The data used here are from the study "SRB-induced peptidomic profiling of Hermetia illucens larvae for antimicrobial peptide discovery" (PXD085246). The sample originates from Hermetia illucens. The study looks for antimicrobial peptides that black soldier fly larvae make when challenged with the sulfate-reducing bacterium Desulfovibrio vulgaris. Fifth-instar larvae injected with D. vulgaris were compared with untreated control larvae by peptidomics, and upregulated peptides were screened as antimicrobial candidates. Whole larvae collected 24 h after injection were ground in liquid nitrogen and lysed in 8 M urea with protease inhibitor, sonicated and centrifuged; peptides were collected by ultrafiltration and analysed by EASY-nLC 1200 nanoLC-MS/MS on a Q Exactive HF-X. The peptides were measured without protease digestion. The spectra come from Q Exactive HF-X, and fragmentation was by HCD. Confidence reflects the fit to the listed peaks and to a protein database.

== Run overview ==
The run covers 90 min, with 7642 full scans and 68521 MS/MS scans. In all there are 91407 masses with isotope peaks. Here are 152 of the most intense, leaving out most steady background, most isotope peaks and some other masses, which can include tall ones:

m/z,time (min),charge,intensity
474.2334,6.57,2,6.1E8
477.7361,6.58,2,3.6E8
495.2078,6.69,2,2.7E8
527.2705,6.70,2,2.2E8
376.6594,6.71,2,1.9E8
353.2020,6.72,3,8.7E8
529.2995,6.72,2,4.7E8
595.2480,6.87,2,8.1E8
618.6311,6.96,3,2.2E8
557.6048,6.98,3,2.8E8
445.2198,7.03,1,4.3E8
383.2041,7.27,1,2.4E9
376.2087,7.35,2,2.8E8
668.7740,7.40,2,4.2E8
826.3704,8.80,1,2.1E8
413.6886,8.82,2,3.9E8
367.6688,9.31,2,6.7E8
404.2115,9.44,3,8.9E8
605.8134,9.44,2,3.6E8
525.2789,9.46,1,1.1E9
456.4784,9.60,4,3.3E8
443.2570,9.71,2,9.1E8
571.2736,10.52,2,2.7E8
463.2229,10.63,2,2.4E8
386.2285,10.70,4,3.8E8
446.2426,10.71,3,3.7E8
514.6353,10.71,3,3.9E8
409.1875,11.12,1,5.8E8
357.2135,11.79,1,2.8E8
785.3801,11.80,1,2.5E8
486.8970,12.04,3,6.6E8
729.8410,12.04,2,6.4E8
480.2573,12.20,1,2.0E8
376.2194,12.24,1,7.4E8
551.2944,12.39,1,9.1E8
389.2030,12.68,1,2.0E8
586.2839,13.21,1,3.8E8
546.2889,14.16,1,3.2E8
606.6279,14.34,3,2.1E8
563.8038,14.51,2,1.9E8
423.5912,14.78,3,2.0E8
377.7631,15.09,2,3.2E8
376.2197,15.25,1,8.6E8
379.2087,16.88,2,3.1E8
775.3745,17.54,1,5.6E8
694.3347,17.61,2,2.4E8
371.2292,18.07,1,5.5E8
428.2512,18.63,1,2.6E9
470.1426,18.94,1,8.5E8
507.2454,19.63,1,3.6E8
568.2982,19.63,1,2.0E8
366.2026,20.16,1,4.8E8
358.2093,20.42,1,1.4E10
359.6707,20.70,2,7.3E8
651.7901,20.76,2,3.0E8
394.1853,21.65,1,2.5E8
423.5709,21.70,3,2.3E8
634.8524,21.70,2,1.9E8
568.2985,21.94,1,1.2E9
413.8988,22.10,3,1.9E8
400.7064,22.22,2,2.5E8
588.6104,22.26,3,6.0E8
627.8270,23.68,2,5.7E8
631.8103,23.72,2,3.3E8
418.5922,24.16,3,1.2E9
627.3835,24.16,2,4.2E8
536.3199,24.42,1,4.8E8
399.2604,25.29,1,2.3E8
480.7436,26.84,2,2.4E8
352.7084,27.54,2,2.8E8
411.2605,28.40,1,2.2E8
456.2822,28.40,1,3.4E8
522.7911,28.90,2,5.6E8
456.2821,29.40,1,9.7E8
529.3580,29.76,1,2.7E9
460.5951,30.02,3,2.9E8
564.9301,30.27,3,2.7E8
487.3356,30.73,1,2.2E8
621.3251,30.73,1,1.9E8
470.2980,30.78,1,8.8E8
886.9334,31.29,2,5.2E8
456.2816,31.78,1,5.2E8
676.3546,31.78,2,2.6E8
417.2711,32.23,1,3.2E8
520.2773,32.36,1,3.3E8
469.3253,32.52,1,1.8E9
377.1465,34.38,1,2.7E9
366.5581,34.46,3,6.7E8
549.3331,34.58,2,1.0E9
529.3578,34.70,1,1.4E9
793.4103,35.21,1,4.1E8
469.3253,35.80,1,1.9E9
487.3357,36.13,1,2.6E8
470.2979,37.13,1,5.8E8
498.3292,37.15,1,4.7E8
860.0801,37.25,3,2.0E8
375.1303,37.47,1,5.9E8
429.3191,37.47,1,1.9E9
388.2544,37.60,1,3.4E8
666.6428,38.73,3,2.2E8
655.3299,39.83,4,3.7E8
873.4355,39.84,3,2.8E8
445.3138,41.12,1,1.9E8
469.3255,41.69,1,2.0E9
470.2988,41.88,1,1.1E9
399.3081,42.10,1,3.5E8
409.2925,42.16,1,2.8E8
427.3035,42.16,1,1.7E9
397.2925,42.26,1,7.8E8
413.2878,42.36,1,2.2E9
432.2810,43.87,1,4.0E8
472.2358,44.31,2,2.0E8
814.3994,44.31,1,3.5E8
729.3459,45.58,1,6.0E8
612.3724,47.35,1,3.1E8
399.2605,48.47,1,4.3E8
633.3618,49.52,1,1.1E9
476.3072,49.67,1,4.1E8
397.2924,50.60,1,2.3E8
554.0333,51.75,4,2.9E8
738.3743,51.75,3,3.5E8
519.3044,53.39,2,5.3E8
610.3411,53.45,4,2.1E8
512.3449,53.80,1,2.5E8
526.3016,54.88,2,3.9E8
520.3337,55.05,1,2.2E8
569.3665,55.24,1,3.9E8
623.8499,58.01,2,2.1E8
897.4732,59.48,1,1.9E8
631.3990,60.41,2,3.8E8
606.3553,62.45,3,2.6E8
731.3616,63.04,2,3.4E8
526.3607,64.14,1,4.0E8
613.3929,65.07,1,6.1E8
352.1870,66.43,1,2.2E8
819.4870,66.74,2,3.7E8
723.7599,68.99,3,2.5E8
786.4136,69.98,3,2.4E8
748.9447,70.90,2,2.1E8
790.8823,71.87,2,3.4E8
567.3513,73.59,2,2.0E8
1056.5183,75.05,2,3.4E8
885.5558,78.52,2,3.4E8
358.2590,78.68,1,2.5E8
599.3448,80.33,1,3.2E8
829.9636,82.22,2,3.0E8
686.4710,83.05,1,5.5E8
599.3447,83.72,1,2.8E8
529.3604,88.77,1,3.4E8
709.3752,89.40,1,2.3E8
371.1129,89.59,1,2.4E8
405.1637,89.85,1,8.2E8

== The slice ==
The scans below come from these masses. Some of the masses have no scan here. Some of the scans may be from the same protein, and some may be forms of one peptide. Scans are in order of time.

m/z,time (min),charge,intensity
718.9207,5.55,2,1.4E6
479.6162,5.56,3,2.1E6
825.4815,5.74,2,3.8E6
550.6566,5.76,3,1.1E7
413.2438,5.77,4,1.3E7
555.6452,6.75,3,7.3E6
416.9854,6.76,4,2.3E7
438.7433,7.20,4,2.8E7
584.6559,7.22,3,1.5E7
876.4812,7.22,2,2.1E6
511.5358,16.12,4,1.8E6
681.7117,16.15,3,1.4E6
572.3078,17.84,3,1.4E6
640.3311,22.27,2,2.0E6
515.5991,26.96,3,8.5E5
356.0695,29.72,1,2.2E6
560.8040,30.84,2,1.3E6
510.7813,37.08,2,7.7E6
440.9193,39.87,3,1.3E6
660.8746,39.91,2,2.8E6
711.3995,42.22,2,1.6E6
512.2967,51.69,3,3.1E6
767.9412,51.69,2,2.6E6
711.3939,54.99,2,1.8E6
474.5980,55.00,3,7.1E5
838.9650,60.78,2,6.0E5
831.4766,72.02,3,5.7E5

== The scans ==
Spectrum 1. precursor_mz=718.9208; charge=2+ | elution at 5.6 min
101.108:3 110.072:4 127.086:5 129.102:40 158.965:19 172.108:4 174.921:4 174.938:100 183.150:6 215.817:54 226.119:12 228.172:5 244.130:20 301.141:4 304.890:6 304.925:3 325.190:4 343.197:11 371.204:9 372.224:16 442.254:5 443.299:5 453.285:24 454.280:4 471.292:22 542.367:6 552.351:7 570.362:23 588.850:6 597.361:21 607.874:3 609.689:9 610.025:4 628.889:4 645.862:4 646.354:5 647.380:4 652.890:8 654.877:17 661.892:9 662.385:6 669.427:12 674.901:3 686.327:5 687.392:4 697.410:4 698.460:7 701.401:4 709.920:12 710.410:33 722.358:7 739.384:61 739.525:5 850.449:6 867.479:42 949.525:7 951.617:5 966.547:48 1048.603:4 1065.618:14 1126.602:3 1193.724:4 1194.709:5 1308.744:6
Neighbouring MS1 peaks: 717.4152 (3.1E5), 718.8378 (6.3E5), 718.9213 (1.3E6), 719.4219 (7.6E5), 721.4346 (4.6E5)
Matched peaks:
a1+	101.108
b2-H2O+	226.119
internal KV	228.172
b2+	244.130
internal DKV	343.197
b3+	372.224
a4+	443.299
b4-H2O+	453.285
b4+	471.292
a5+	542.367
b5-H2O+	552.351
b5+	570.362
y10-NH3++	588.850
y10++	597.361
y11-H2O++	645.862
y11-NH3++	646.354
b11++	652.890
y11++	654.877
b6+	698.460
precursor-H2O++	709.920
precursor-NH3++	710.410
y6-NH3+	722.358
y6+	739.384
y7-NH3+	850.449
y7+	867.479
y8-NH3+	949.525
b8+	951.617
y8+	966.547
y9-NH3+	1048.603
y9+	1065.618
y10+	1193.724
y11+	1308.744
Leading candidate: KDKVVKPRPQQN
Estimated confidence: 0.99
Source protein: DUF4774 domain-containing protein (HERILL_LOCUS5998, A0A7R8ULQ7)

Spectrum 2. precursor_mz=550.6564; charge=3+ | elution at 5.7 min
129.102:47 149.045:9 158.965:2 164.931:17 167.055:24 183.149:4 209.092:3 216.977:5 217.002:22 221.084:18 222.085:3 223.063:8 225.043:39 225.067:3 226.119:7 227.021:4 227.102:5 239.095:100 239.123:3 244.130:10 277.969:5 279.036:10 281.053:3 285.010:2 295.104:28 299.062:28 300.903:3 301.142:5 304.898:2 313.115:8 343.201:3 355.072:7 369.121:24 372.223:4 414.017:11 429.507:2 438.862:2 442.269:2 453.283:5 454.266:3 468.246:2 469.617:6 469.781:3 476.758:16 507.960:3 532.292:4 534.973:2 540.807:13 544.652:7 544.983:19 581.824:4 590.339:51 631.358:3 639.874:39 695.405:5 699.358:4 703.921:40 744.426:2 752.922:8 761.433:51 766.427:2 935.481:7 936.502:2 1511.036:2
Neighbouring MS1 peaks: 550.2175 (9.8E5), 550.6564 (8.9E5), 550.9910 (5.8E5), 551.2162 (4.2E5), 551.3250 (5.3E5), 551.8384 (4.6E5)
Against scan 1, this peptide measures about 213.12 Da heavier. The peaks in common include scan 1's b2+ and b3+. Moved by the same mass, divided by the ion's charge: scan 1's y10++ to 703.921 (y12++ here), y11++ to 761.433 (y13++ here).
Matched peaks:
b2-H2O+	226.119
b2-NH3+	227.102
b2+	244.130
internal DKV	343.201
b3+	372.223
internal DKVV	442.269
b4-H2O+	453.283
b4-NH3+	454.266
y8-NH3++	468.246
y12+++	469.617
y8++	476.758
y13+++	507.960
y9-NH3++	532.292
y9++	540.807
precursor-H2O+++	544.652
precursor-NH3+++	544.983
y10-NH3++	581.824
y10++	590.339
y11-NH3++	631.358
y11++	639.874
y12-NH3++	695.405
y6+	699.358
y12++	703.921
y13-NH3++	752.922
y13++	761.433
y8-NH3+	935.481
Leading candidate: KDKVVKPRPQQNRG
Estimated confidence: 0.99
Source protein: DUF4774 domain-containing protein (HERILL_LOCUS5998, A0A7R8ULQ7)

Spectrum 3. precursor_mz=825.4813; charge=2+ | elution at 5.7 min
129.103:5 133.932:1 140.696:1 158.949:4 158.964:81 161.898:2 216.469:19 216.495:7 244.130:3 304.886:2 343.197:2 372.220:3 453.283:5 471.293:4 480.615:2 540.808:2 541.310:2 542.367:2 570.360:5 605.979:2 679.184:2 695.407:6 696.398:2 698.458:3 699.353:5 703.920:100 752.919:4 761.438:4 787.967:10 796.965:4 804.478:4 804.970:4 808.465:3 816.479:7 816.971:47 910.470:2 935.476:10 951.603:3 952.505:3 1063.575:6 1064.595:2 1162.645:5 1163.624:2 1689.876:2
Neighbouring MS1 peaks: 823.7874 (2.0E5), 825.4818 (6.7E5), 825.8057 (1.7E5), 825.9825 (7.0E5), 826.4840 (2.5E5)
The same neutral mass as scan 2, in a different charge state and at about the same time. The peaks in common include scan 2's b2+, b3+, y6+, y9++, y12++ and y13++.
Matched peaks:
b2+	244.130
internal DKV	343.197
b3+	372.220
b4-H2O+	453.283
b4+	471.293
y9++	540.808
y9++ iso1	541.310
a5+	542.367
b5+	570.360
y12-NH3++	695.407
b6+	698.458
y6+	699.353
y12++	703.920
y13-NH3++	752.919
y13++	761.438
b13++	787.967
precursor-H2O++	816.479
precursor-NH3++	816.971
y8-NH3+	935.476
b8+	951.603
y8+	952.505
y9-NH3+	1063.575
y10-NH3+	1162.645
Leading candidate: KDKVVKPRPQQNRG
Estimated confidence: 0.99
Source protein: DUF4774 domain-containing protein (HERILL_LOCUS5998, A0A7R8ULQ7)

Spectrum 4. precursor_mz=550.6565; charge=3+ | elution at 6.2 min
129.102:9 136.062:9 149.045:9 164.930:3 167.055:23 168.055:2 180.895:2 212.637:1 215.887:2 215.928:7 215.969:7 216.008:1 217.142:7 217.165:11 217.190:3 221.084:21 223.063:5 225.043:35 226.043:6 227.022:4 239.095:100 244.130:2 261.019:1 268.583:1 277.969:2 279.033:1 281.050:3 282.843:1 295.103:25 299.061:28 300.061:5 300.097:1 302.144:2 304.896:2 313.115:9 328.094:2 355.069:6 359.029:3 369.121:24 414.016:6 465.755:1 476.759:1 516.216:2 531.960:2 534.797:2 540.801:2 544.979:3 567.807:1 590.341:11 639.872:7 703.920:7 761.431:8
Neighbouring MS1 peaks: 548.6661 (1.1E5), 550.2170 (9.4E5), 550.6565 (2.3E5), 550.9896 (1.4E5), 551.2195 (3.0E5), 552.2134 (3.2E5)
The same precursor as scan 2. The peaks in common include scan 2's b2+, y8++, y9++, y10++, y11++, y12++ and y13++.
Matched peaks:
b2+	244.130
y8++	476.759
y9++	540.801
precursor-NH3+++	544.979
y10++	590.341
y11++	639.872
y12++	703.920
y13++	761.431
Leading candidate: KDKVVKPRPQQNRG
Estimated confidence: 0.90
Source protein: DUF4774 domain-containing protein (HERILL_LOCUS5998, A0A7R8ULQ7)

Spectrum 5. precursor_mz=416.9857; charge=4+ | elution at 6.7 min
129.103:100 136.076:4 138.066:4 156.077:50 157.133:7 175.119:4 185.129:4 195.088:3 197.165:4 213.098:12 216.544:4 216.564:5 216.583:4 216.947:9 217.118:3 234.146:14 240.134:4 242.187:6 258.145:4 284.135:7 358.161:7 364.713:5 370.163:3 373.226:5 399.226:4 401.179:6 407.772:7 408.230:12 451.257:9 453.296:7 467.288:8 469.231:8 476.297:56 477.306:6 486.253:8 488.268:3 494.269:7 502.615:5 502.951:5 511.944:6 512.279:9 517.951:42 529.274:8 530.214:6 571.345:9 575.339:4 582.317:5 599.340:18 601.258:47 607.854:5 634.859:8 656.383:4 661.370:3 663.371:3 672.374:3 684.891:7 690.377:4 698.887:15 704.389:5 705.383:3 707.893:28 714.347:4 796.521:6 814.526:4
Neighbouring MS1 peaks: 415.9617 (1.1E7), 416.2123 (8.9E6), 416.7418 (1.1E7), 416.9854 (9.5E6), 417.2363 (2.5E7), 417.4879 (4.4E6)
Matched peaks:
y1-H2O+	138.066
y1+	156.077
a2+	157.133
b2+	185.129
y2-H2O+	195.088
y2+	213.098
y3+	284.135
internal ERD	401.179
y12+++	451.257
y9++	476.297
y13+++	494.269
y14+++	517.951
internal ERDK	529.274
b6+	714.347
Leading candidate: IAEERDKRLAAKAGH
Estimated confidence: 0.99
Source protein: 40S ribosomal protein S4 (HERILL_LOCUS3887, A0A7R8UH42)

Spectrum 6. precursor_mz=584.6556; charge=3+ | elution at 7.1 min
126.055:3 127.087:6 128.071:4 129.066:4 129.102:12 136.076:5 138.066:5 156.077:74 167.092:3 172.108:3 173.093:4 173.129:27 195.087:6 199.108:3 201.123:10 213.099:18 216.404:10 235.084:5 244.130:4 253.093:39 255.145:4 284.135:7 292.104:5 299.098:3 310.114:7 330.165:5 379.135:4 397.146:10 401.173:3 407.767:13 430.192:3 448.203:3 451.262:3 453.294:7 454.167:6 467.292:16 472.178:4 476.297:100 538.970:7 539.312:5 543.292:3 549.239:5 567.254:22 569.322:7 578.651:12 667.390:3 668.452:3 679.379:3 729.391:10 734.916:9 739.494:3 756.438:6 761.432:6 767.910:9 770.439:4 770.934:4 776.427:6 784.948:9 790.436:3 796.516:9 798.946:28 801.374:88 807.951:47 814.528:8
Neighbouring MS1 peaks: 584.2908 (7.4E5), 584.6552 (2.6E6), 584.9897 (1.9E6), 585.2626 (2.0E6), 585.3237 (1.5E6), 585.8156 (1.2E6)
Relative to scan 5, this peptide measures about 87.03 Da heavier. Recurring here: scan 5's y1+, y2+, y3+ and y9++. Moved by the same mass: that scan's b6+ to 801.374 (b7+ here).
Matched peaks:
internal AG	129.066
y1-H2O+	138.066
y1+	156.077
a2+	173.129
y2-H2O+	195.087
b2+	201.123
y2+	213.099
internal DK	244.130
y3+	284.135
y9++	476.297
b9++	543.292
precursor-H2O+++	578.651
y7+	667.390
b13++	734.916
b14-H2O++	761.432
y14-NH3++	767.910
b14++	770.439
b14++ iso1	770.934
y14++	776.427
b15-NH3++	790.436
b15++	798.946
b7+	801.374
Leading candidate: SIAEERDKRLAAKAGH
Estimated confidence: 0.85
Source protein: 40S ribosomal protein S4 (HERILL_LOCUS3887, A0A7R8UH42)

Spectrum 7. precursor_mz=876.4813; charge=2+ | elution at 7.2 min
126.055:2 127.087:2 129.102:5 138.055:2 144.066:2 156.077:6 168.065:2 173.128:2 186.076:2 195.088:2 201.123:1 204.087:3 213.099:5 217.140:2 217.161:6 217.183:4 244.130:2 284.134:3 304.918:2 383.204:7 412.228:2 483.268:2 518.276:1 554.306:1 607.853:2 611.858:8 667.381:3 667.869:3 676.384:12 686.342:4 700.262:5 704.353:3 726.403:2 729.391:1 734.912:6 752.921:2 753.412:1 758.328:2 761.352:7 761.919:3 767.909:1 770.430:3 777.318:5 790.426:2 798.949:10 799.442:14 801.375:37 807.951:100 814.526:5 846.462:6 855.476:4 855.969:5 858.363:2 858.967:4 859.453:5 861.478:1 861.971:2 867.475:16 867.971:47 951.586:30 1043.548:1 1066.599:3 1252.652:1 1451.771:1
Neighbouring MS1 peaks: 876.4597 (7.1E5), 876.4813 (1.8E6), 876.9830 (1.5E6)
Same neutral mass as scan 6, in a different charge state and at about the same time. The peaks in common include scan 6's b7+, b13++, b14++, b15++, y1+, y2+, y3+ and y7+.
Matched peaks:
y1+	156.077
a2+	173.128
y2-H2O+	195.088
b2+	201.123
y2+	213.099
internal DK	244.130
y3+	284.134
y4+	412.228
y5+	483.268
y6+	554.306
y11++	611.858
y7+	667.381
y12-NH3++	667.869
y12++	676.384
b6+	686.342
b13-NH3++	726.403
b13++	734.912
b14-NH3++	761.919
y14-NH3++	767.909
b14++	770.430
b15-NH3++	790.426
b15++	798.949
b7+	801.375
precursor-H2O++	867.475
precursor-NH3++	867.971
y9+	951.586
y10+	1066.599
b11-NH3+	1252.652
b13-NH3+	1451.771
Leading candidate: SIAEERDKRLAAKAGH
Estimated confidence: 0.99
Source protein: 40S ribosomal protein S4 (HERILL_LOCUS3887, A0A7R8UH42)

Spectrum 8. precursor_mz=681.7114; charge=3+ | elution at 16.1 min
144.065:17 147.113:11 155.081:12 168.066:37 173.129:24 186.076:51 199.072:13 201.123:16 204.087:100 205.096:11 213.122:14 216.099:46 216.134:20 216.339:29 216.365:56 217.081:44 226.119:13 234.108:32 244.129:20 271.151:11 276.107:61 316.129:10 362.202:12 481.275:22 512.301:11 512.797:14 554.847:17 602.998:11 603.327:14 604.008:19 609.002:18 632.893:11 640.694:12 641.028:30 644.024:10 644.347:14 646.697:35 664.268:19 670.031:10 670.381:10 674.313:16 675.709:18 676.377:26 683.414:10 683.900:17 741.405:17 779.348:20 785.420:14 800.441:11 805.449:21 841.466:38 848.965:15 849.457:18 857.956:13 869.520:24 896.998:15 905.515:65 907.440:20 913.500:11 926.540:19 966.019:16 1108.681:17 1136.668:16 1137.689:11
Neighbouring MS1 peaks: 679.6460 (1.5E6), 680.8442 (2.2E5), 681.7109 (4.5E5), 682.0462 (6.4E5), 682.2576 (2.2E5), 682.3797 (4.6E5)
Matched peaks:
a2+	173.129
b2+	201.123
y2-H2O+	216.099
y2-NH3+	217.081
y2+	234.108
y3+	362.202
b10++	512.301
b12++	632.893
precursor-H2O+++	675.709
b13++	683.414
y7+	779.348
y15++	800.441
b16++	841.466
y16++	857.956
b8+	869.520
b17-NH3++	896.998
b17++	905.515
y8+	907.440
y17-NH3++	913.500
b9+	926.540
a11+	1108.681
b11+	1136.668
Leading candidate: LSKDGRLVGPIKTSNDKQS
Estimated confidence: 0.99
Source protein: DUF4774 domain-containing protein (HERILL_LOCUS5998, A0A7R8ULQ7)

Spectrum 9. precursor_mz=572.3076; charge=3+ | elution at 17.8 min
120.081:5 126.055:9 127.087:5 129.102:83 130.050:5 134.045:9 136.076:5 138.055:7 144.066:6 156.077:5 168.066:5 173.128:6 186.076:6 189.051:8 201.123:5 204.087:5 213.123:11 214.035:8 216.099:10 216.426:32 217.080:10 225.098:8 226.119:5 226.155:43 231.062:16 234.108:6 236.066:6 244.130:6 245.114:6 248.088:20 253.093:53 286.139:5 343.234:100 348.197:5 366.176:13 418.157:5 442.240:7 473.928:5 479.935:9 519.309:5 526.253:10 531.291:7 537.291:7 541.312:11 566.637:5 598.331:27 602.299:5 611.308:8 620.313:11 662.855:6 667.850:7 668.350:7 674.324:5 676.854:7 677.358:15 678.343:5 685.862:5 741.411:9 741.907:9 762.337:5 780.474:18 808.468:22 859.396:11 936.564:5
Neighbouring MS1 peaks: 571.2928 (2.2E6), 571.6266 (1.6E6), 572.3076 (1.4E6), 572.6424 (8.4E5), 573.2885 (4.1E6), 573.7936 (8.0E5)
Relative to scan 8, the neutral mass is about 328.21 Da lighter. Shared peaks include that scan's y2+. Moved by the same mass, divided by the ion's charge: scan 8's b8+ to 541.312 (b5+ here), b9+ to 598.331 (b6+ here), b10++ to 348.197 (b7++ here), b11+ to 808.468 (b8+ here), b13++ to 519.309 (b10++ here).
Matched peaks:
b3-H2O++	156.077
y2-H2O+	216.099
y2-NH3+	217.080
y2+	234.108
b7++	348.197
b4+	442.240
b10++	519.309
b5+	541.312
precursor-NH3+++	566.637
b6+	598.331
b13-H2O++	668.350
b13++	677.358
b14++	741.411
b14++ iso1	741.907
a8+	780.474
b8+	808.468
b9+	936.564
Leading candidate: DGRLVGPIKTSNDKQS
Estimated confidence: 0.99
Source protein: DUF4774 domain-containing protein (HERILL_LOCUS5998, A0A7R8ULQ7)

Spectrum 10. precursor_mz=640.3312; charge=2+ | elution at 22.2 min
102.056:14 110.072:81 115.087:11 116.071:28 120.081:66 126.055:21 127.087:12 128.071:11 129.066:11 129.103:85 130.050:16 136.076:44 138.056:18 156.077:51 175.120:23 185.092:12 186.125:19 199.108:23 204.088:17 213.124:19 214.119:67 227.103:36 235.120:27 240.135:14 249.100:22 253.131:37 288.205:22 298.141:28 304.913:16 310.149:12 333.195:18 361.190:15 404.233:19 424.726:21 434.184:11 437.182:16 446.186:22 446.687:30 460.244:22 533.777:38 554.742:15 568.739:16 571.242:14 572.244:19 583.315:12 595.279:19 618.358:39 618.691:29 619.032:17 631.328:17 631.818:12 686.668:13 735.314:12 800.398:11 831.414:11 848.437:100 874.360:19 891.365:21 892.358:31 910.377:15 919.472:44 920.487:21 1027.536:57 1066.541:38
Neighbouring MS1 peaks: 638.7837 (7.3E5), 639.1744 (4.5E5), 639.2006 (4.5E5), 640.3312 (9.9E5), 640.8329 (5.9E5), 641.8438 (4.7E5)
Matched peaks:
immonium H	110.072
immonium F	120.081
y1+	156.077
internal PS	185.092
a3+	186.125
b3+	214.119
y2-H2O+	235.120
y2+	253.131
y6++	298.141
y3+	310.149
a4+	333.195
b4+	361.190
y8++	424.726
y9++	460.244
y10++	533.777
y11++	583.315
y6+	595.279
precursor-H2O++	631.328
precursor-NH3++	631.818
y8-NH3+	831.414
y8+	848.437
y9+	919.472
b11+	1027.536
y10+	1066.541
Leading candidate: GGVFAPRPSTGPH
Estimated confidence: 0.99
Source protein: 40S ribosomal protein S4 (HERILL_LOCUS3887, A0A7R8UH42)

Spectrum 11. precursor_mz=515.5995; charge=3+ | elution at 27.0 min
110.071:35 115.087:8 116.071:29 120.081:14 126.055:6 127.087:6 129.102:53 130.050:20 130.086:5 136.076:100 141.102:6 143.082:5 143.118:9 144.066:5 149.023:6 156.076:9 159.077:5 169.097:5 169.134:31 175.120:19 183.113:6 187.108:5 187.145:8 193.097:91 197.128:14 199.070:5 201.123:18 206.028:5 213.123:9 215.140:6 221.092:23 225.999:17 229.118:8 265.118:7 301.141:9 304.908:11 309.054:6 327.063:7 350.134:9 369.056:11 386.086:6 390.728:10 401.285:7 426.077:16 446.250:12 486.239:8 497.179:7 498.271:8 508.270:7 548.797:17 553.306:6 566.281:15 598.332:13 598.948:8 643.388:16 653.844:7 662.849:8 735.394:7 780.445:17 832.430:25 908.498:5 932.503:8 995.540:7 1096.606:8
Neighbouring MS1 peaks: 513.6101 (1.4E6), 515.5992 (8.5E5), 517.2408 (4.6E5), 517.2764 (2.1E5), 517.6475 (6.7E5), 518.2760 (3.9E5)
Matched peaks:
immonium H	110.071
immonium Y	136.076
y1+	175.120
internal VT-H2O	183.113
a2+	193.097
internal VT	201.123
b2+	221.092
internal EV	229.118
b3+	350.134
y6++	390.728
y3+	401.285
y7-NH3++	446.250
y8++	498.271
y9++	548.797
y10++	598.332
y5+	643.388
y11-H2O++	653.844
y11++	662.849
y6+	780.445
y7+	908.498
y8+	995.540
Leading candidate: GYEVTSQHQNILR
Estimated confidence: 0.99
Source protein: Pupal cuticle protein C1B (HERILL_LOCUS10926, A0A7R8YWC9)

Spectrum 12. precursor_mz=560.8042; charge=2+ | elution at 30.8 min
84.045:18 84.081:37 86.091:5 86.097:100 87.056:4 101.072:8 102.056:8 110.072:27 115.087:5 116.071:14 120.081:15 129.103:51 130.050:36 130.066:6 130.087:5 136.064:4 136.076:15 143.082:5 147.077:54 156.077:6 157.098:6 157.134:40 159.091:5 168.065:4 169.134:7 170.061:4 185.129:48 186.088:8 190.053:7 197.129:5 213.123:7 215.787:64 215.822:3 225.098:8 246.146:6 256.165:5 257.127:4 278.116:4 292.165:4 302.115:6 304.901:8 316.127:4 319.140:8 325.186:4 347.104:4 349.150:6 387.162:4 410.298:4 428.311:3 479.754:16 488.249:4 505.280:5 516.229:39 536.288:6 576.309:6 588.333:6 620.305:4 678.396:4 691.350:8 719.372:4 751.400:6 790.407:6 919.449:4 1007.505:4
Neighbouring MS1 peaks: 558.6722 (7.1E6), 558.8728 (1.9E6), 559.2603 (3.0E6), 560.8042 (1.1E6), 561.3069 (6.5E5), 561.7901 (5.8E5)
Matched peaks:
immonium Q-NH3	84.045
immonium K-NH3	84.081
immonium L/I	86.097
immonium N	87.056
immonium Q	101.072
y1-NH3+	130.050
immonium Y	136.076
y1+	147.077
a2+	157.134
b2+	185.129
y2+	246.146
b3+	256.165
internal AAN	257.127
internal ANY	349.150
internal NYKV	505.280
y5+	588.333
y6+	751.400
y8-NH3+	919.449
y9+	1007.505
Leading candidate: LAANYKVDVQ
Estimated confidence: 0.90
Source protein: H15 domain-containing protein (HERILL_LOCUS10008, A0A7R8UUG7)

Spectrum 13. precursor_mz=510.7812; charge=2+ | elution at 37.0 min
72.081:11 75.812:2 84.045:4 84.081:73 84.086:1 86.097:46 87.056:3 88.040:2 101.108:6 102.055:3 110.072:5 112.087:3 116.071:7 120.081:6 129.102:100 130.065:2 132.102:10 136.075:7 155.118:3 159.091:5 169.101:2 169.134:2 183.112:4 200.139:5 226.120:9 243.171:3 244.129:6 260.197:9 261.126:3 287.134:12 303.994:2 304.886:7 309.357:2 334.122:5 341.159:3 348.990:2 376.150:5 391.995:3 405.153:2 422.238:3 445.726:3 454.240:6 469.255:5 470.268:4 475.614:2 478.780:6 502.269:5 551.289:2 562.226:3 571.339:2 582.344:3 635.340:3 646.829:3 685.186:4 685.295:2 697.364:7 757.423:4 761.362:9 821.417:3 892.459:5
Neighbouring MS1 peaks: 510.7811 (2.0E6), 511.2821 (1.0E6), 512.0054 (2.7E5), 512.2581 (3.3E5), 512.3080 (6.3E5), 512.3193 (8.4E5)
Matched peaks:
immonium K-NH3	84.081
immonium L/I	86.097
immonium D	88.040
a1+	101.108
y1+	132.102
immonium W	159.091
b2-NH3+	183.112
b2+	200.139
y2-NH3+	243.171
y2+	260.197
b4-CH4SO+	469.255
precursor-CH4SO++	478.780
precursor-NH3++	502.269
b5-CH4SO+	582.344
y5+	635.340
b6-CH4SO+	697.364
y6-CH4SO+	757.423
b6+	761.362
y6+	821.417
y7+	892.459
Leading candidate: KAWM[Oxidation]LDKL
Estimated confidence: 0.90
Source protein: 40S ribosomal protein S4 (HERILL_LOCUS3887, A0A7R8UH42)

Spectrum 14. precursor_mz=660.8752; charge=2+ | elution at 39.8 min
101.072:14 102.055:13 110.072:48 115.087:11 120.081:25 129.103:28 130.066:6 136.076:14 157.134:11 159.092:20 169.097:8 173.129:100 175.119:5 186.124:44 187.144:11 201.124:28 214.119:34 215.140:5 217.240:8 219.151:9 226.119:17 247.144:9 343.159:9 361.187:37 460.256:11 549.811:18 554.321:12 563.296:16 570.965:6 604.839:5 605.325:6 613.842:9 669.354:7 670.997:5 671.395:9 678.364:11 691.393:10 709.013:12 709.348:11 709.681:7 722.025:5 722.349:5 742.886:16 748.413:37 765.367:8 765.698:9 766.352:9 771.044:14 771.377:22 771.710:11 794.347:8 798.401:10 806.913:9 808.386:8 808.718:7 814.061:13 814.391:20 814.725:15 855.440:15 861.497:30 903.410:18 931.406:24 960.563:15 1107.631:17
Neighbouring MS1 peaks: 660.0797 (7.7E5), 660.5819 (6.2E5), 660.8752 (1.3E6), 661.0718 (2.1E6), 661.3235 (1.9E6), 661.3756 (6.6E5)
Matched peaks:
immonium F	120.081
immonium Y	136.076
a2+	186.124
b2+	214.119
b3+	361.187
b4+	460.256
y10++	554.321
y5+	563.296
y6+	691.393
y7+	748.413
y8+	861.497
y9+	960.563
y10+	1107.631
Leading candidate: NVFVIGKGARPY
Estimated confidence: 0.99
Source protein: 40S ribosomal protein S4 (HERILL_LOCUS3887, A0A7R8UH42)

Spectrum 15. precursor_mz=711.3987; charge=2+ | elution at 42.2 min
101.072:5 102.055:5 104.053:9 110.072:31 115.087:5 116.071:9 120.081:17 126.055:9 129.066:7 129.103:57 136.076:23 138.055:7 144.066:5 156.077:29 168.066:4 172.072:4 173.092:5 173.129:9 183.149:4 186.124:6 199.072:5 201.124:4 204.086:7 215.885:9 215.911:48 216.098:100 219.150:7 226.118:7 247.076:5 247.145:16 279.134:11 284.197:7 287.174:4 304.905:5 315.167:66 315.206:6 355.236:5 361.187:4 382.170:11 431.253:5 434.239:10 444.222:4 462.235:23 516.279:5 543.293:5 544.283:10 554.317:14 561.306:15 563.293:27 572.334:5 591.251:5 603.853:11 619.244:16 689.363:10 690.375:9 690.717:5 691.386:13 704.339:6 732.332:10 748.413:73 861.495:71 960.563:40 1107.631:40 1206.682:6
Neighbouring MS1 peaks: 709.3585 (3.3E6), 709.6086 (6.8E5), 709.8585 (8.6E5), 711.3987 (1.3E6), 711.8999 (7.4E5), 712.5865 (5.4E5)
Against scan 14, the neutral mass is about 101.05 Da heavier. Recurring here: scan 14's y5+, y6+, y7+, y8+, y9+, y10+ and y10++. Shifted by that mass: that scan's b2+ to 315.167 (b3+ here), b3+ to 462.235 (b4+ here), b4+ to 561.306 (b5+ here).
Matched peaks:
internal GA-CO	101.072
immonium F	120.081
internal GA	129.066
immonium Y	136.076
internal GK	186.124
b2-NH3+	199.072
b2+	216.098
internal VF-CO	219.150
internal VF	247.145
y2+	279.134
a3+	287.174
b3+	315.167
internal NVF	361.187
y8++	431.253
a4+	434.239
b4-H2O+	444.222
b4+	462.235
b5-H2O+	543.293
b5-NH3+	544.283
y10++	554.317
b5+	561.306
y5+	563.293
b11++	572.334
y11++	603.853
y6+	691.386
y7+	748.413
y8+	861.495
y9+	960.563
y10+	1107.631
Leading candidate: TNVFVIGKGARPY
Estimated confidence: 0.99
Source protein: 40S ribosomal protein S4 (HERILL_LOCUS3887, A0A7R8UH42)

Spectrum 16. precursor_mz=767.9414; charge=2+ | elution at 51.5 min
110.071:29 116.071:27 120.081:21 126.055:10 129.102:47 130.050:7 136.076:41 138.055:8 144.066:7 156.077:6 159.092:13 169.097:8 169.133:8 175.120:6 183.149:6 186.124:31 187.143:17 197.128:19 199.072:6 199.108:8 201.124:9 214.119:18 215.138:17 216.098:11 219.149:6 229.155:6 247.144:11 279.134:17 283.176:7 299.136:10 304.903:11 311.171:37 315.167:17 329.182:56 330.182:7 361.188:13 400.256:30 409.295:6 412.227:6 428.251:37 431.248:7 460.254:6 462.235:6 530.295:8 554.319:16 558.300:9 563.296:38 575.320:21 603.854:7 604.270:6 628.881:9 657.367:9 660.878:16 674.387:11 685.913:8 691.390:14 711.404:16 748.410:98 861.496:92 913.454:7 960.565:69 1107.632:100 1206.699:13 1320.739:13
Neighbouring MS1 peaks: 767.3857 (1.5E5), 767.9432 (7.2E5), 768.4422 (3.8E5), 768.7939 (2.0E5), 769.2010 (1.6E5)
Compared with scan 15, the neutral mass is about 113.09 Da heavier. The peaks in common include scan 15's y6+, y7+, y8+, y8++, y9+, y10+, y10++ and y11++. Shifted by that mass, divided by the ion's charge: that scan's b2+ to 329.182 (b3+ here), b3+ to 428.251 (b4+ here), b4+ to 575.320 (b5+ here), b5+ to 674.387 (b6+ here), b11++ to 628.881 (b12++ here).
Matched peaks:
immonium F	120.081
immonium Y	136.076
internal GK	186.124
a2+	187.143
b2-H2O+	197.128
internal NV	214.119
b2+	215.138
internal TN	216.098
internal VF-CO	219.149
internal VF	247.144
y2+	279.134
b3-H2O+	311.171
internal TNV	315.167
b3+	329.182
internal NVF	361.188
a4+	400.256
b4+	428.251
y8++	431.248
internal NVFV	460.254
internal TNVF	462.235
y10++	554.319
y5+	563.296
b5+	575.320
y11++	603.854
b12++	628.881
b6-NH3+	657.367
y12++	660.878
b6+	674.387
y6+	691.390
y13++	711.404
y7+	748.410
y8+	861.496
y9+	960.565
y10+	1107.632
y11+	1206.699
y12+	1320.739
Leading candidate: LTNVFVIGKGARPY
Estimated confidence: 0.99
Source protein: 40S ribosomal protein S4 (HERILL_LOCUS3887, A0A7R8UH42)

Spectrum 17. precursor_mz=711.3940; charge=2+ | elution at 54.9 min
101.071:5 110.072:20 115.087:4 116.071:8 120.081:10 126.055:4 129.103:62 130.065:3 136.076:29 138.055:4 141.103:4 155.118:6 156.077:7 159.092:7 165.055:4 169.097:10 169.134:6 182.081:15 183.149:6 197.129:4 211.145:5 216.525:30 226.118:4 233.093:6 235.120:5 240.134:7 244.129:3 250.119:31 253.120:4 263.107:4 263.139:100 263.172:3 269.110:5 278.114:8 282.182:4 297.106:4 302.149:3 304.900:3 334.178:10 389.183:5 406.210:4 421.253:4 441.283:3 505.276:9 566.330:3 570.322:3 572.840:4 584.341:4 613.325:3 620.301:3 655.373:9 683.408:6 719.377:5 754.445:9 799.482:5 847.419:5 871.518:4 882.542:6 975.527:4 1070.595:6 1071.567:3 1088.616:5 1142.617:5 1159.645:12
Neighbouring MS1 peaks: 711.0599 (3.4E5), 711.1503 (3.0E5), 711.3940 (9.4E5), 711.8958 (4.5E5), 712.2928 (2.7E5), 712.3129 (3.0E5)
Matched peaks:
immonium Q	101.071
immonium F	120.081
immonium Y	136.076
internal AP-CO	141.103
internal AP	169.097
a2+	250.119
y2+	263.139
b2+	278.114
internal LAP	282.182
y3+	334.178
b3-NH3+	389.183
b3+	406.210
internal QKLA	441.283
b4+	505.276
y10++	572.840
b5+	620.301
b6+	719.377
b7+	847.419
b8+	975.527
b9-H2O+	1070.595
b9-NH3+	1071.567
b9+	1088.616
b10-NH3+	1142.617
b10+	1159.645
Leading candidate: NYKVDVQKLAPF
Estimated confidence: 0.99
Source protein: H15 domain-containing protein (HERILL_LOCUS10008, A0A7R8UUG7)

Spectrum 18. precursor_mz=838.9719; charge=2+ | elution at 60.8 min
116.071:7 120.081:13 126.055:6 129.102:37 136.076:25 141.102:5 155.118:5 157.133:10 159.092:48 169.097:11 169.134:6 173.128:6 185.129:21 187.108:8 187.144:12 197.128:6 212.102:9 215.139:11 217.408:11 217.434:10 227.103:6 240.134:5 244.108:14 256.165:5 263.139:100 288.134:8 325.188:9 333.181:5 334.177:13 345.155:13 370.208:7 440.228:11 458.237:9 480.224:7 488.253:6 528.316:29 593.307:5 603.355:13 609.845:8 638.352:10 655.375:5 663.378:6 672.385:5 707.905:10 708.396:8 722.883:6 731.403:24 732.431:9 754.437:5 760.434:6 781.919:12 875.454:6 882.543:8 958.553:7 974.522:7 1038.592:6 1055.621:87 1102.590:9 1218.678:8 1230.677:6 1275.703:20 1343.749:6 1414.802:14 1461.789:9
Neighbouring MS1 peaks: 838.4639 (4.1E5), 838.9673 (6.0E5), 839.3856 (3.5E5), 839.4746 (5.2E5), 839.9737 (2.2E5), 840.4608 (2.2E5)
Against scan 17, the neutral mass is about 255.16 Da heavier. Recurring here: scan 17's y2+ and y3+. Moved by the same mass: that scan's b4+ to 760.434 (b7+ here), b5+ to 875.454 (b8+ here), b6+ to 974.522 (b9+ here), b7+ to 1102.590 (b10+ here), b8+ to 1230.677 (b11+ here).
Matched peaks:
immonium F	120.081
immonium Y	136.076
a2+	157.133
b2+	185.129
b3+	256.165
y2+	263.139
y3+	334.177
b4+	370.208
b12-H2O++	663.378
b12++	672.385
b13++	707.905
b7+	760.434
b8+	875.454
b9+	974.522
b10+	1102.590
b11+	1230.677
b12+	1343.749
b13+	1414.802
Leading candidate: LAANYKVDVQKLAPF
Estimated confidence: 0.99
Source protein: H15 domain-containing protein (HERILL_LOCUS10008, A0A7R8UUG7)

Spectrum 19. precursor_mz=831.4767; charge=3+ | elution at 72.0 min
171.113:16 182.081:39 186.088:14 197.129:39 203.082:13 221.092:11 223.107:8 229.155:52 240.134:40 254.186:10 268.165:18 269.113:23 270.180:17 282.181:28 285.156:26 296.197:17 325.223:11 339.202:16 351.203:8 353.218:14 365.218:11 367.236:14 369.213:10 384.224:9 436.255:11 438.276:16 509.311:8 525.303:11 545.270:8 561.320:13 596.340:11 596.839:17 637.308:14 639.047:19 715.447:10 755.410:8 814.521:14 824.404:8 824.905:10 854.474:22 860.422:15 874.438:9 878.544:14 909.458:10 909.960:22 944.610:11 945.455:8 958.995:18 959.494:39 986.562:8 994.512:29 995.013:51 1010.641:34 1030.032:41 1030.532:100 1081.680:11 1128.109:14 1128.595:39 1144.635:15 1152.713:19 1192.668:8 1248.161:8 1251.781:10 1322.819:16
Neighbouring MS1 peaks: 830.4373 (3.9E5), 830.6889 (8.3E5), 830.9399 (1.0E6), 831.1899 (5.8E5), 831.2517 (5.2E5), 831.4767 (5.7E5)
Matched peaks: none made
Leading candidate: unknown

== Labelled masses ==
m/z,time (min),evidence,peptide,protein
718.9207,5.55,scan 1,KDKVVKPRPQQN,DUF4774 domain-containing protein (A0A7R8ULQ7)
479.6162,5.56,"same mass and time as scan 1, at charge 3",KDKVVKPRPQQN,DUF4774 domain-containing protein (A0A7R8ULQ7)
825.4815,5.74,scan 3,KDKVVKPRPQQNRG,DUF4774 domain-containing protein (A0A7R8ULQ7)
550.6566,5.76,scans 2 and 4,KDKVVKPRPQQNRG,DUF4774 domain-containing protein (A0A7R8ULQ7)
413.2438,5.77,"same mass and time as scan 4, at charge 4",KDKVVKPRPQQNRG,DUF4774 domain-containing protein (A0A7R8ULQ7)
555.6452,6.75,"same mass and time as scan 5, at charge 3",IAEERDKRLAAKAGH,40S ribosomal protein S4 (A0A7R8UH42)
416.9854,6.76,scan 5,IAEERDKRLAAKAGH,40S ribosomal protein S4 (A0A7R8UH42)
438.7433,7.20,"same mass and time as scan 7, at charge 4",SIAEERDKRLAAKAGH,40S ribosomal protein S4 (A0A7R8UH42)
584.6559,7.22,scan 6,SIAEERDKRLAAKAGH,40S ribosomal protein S4 (A0A7R8UH42)
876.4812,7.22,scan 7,SIAEERDKRLAAKAGH,40S ribosomal protein S4 (A0A7R8UH42)
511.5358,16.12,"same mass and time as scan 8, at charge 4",LSKDGRLVGPIKTSNDKQS,DUF4774 domain-containing protein (A0A7R8ULQ7)
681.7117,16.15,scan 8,LSKDGRLVGPIKTSNDKQS,DUF4774 domain-containing protein (A0A7R8ULQ7)
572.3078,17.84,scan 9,DGRLVGPIKTSNDKQS,DUF4774 domain-containing protein (A0A7R8ULQ7)
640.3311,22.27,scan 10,GGVFAPRPSTGPH,40S ribosomal protein S4 (A0A7R8UH42)
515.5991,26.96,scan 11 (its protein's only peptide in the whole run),GYEVTSQHQNILR,Pupal cuticle protein C1B (A0A7R8YWC9) (rests on one peptide)
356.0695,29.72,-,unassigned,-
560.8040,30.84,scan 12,LAANYKVDVQ,H15 domain-containing protein (A0A7R8UUG7)
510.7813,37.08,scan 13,KAWM[Oxidation]LDKL,40S ribosomal protein S4 (A0A7R8UH42)
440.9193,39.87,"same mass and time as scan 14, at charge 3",NVFVIGKGARPY,40S ribosomal protein S4 (A0A7R8UH42)
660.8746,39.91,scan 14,NVFVIGKGARPY,40S ribosomal protein S4 (A0A7R8UH42)
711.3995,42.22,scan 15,TNVFVIGKGARPY,40S ribosomal protein S4 (A0A7R8UH42)
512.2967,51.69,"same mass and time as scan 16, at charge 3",LTNVFVIGKGARPY,40S ribosomal protein S4 (A0A7R8UH42)
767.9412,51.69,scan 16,LTNVFVIGKGARPY,40S ribosomal protein S4 (A0A7R8UH42)
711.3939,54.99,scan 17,NYKVDVQKLAPF,H15 domain-containing protein (A0A7R8UUG7)
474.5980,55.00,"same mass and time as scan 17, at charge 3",NYKVDVQKLAPF,H15 domain-containing protein (A0A7R8UUG7)
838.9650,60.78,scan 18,LAANYKVDVQKLAPF,H15 domain-containing protein (A0A7R8UUG7)
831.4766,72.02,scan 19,unassigned,-

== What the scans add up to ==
- Scans 1, 2, 3, 4, 8 and 9: 4 peptides of DUF4774 domain-containing protein (HERILL_LOCUS5998, A0A7R8ULQ7). These scans cover residues 236-254 and 362-375 of its 383 residues.
- Scans 5, 6, 7, 10, 13, 14, 15 and 16: 7 peptides of 40S ribosomal protein S4 (HERILL_LOCUS3887, A0A7R8UH42). These scans cover residues 16-36, 222-235 and 247-262 of its 262 residues.
- Scans 12, 17 and 18: 3 peptides of H15 domain-containing protein (HERILL_LOCUS10008, A0A7R8UUG7). These scans cover residues 64-78 of its 207 residues.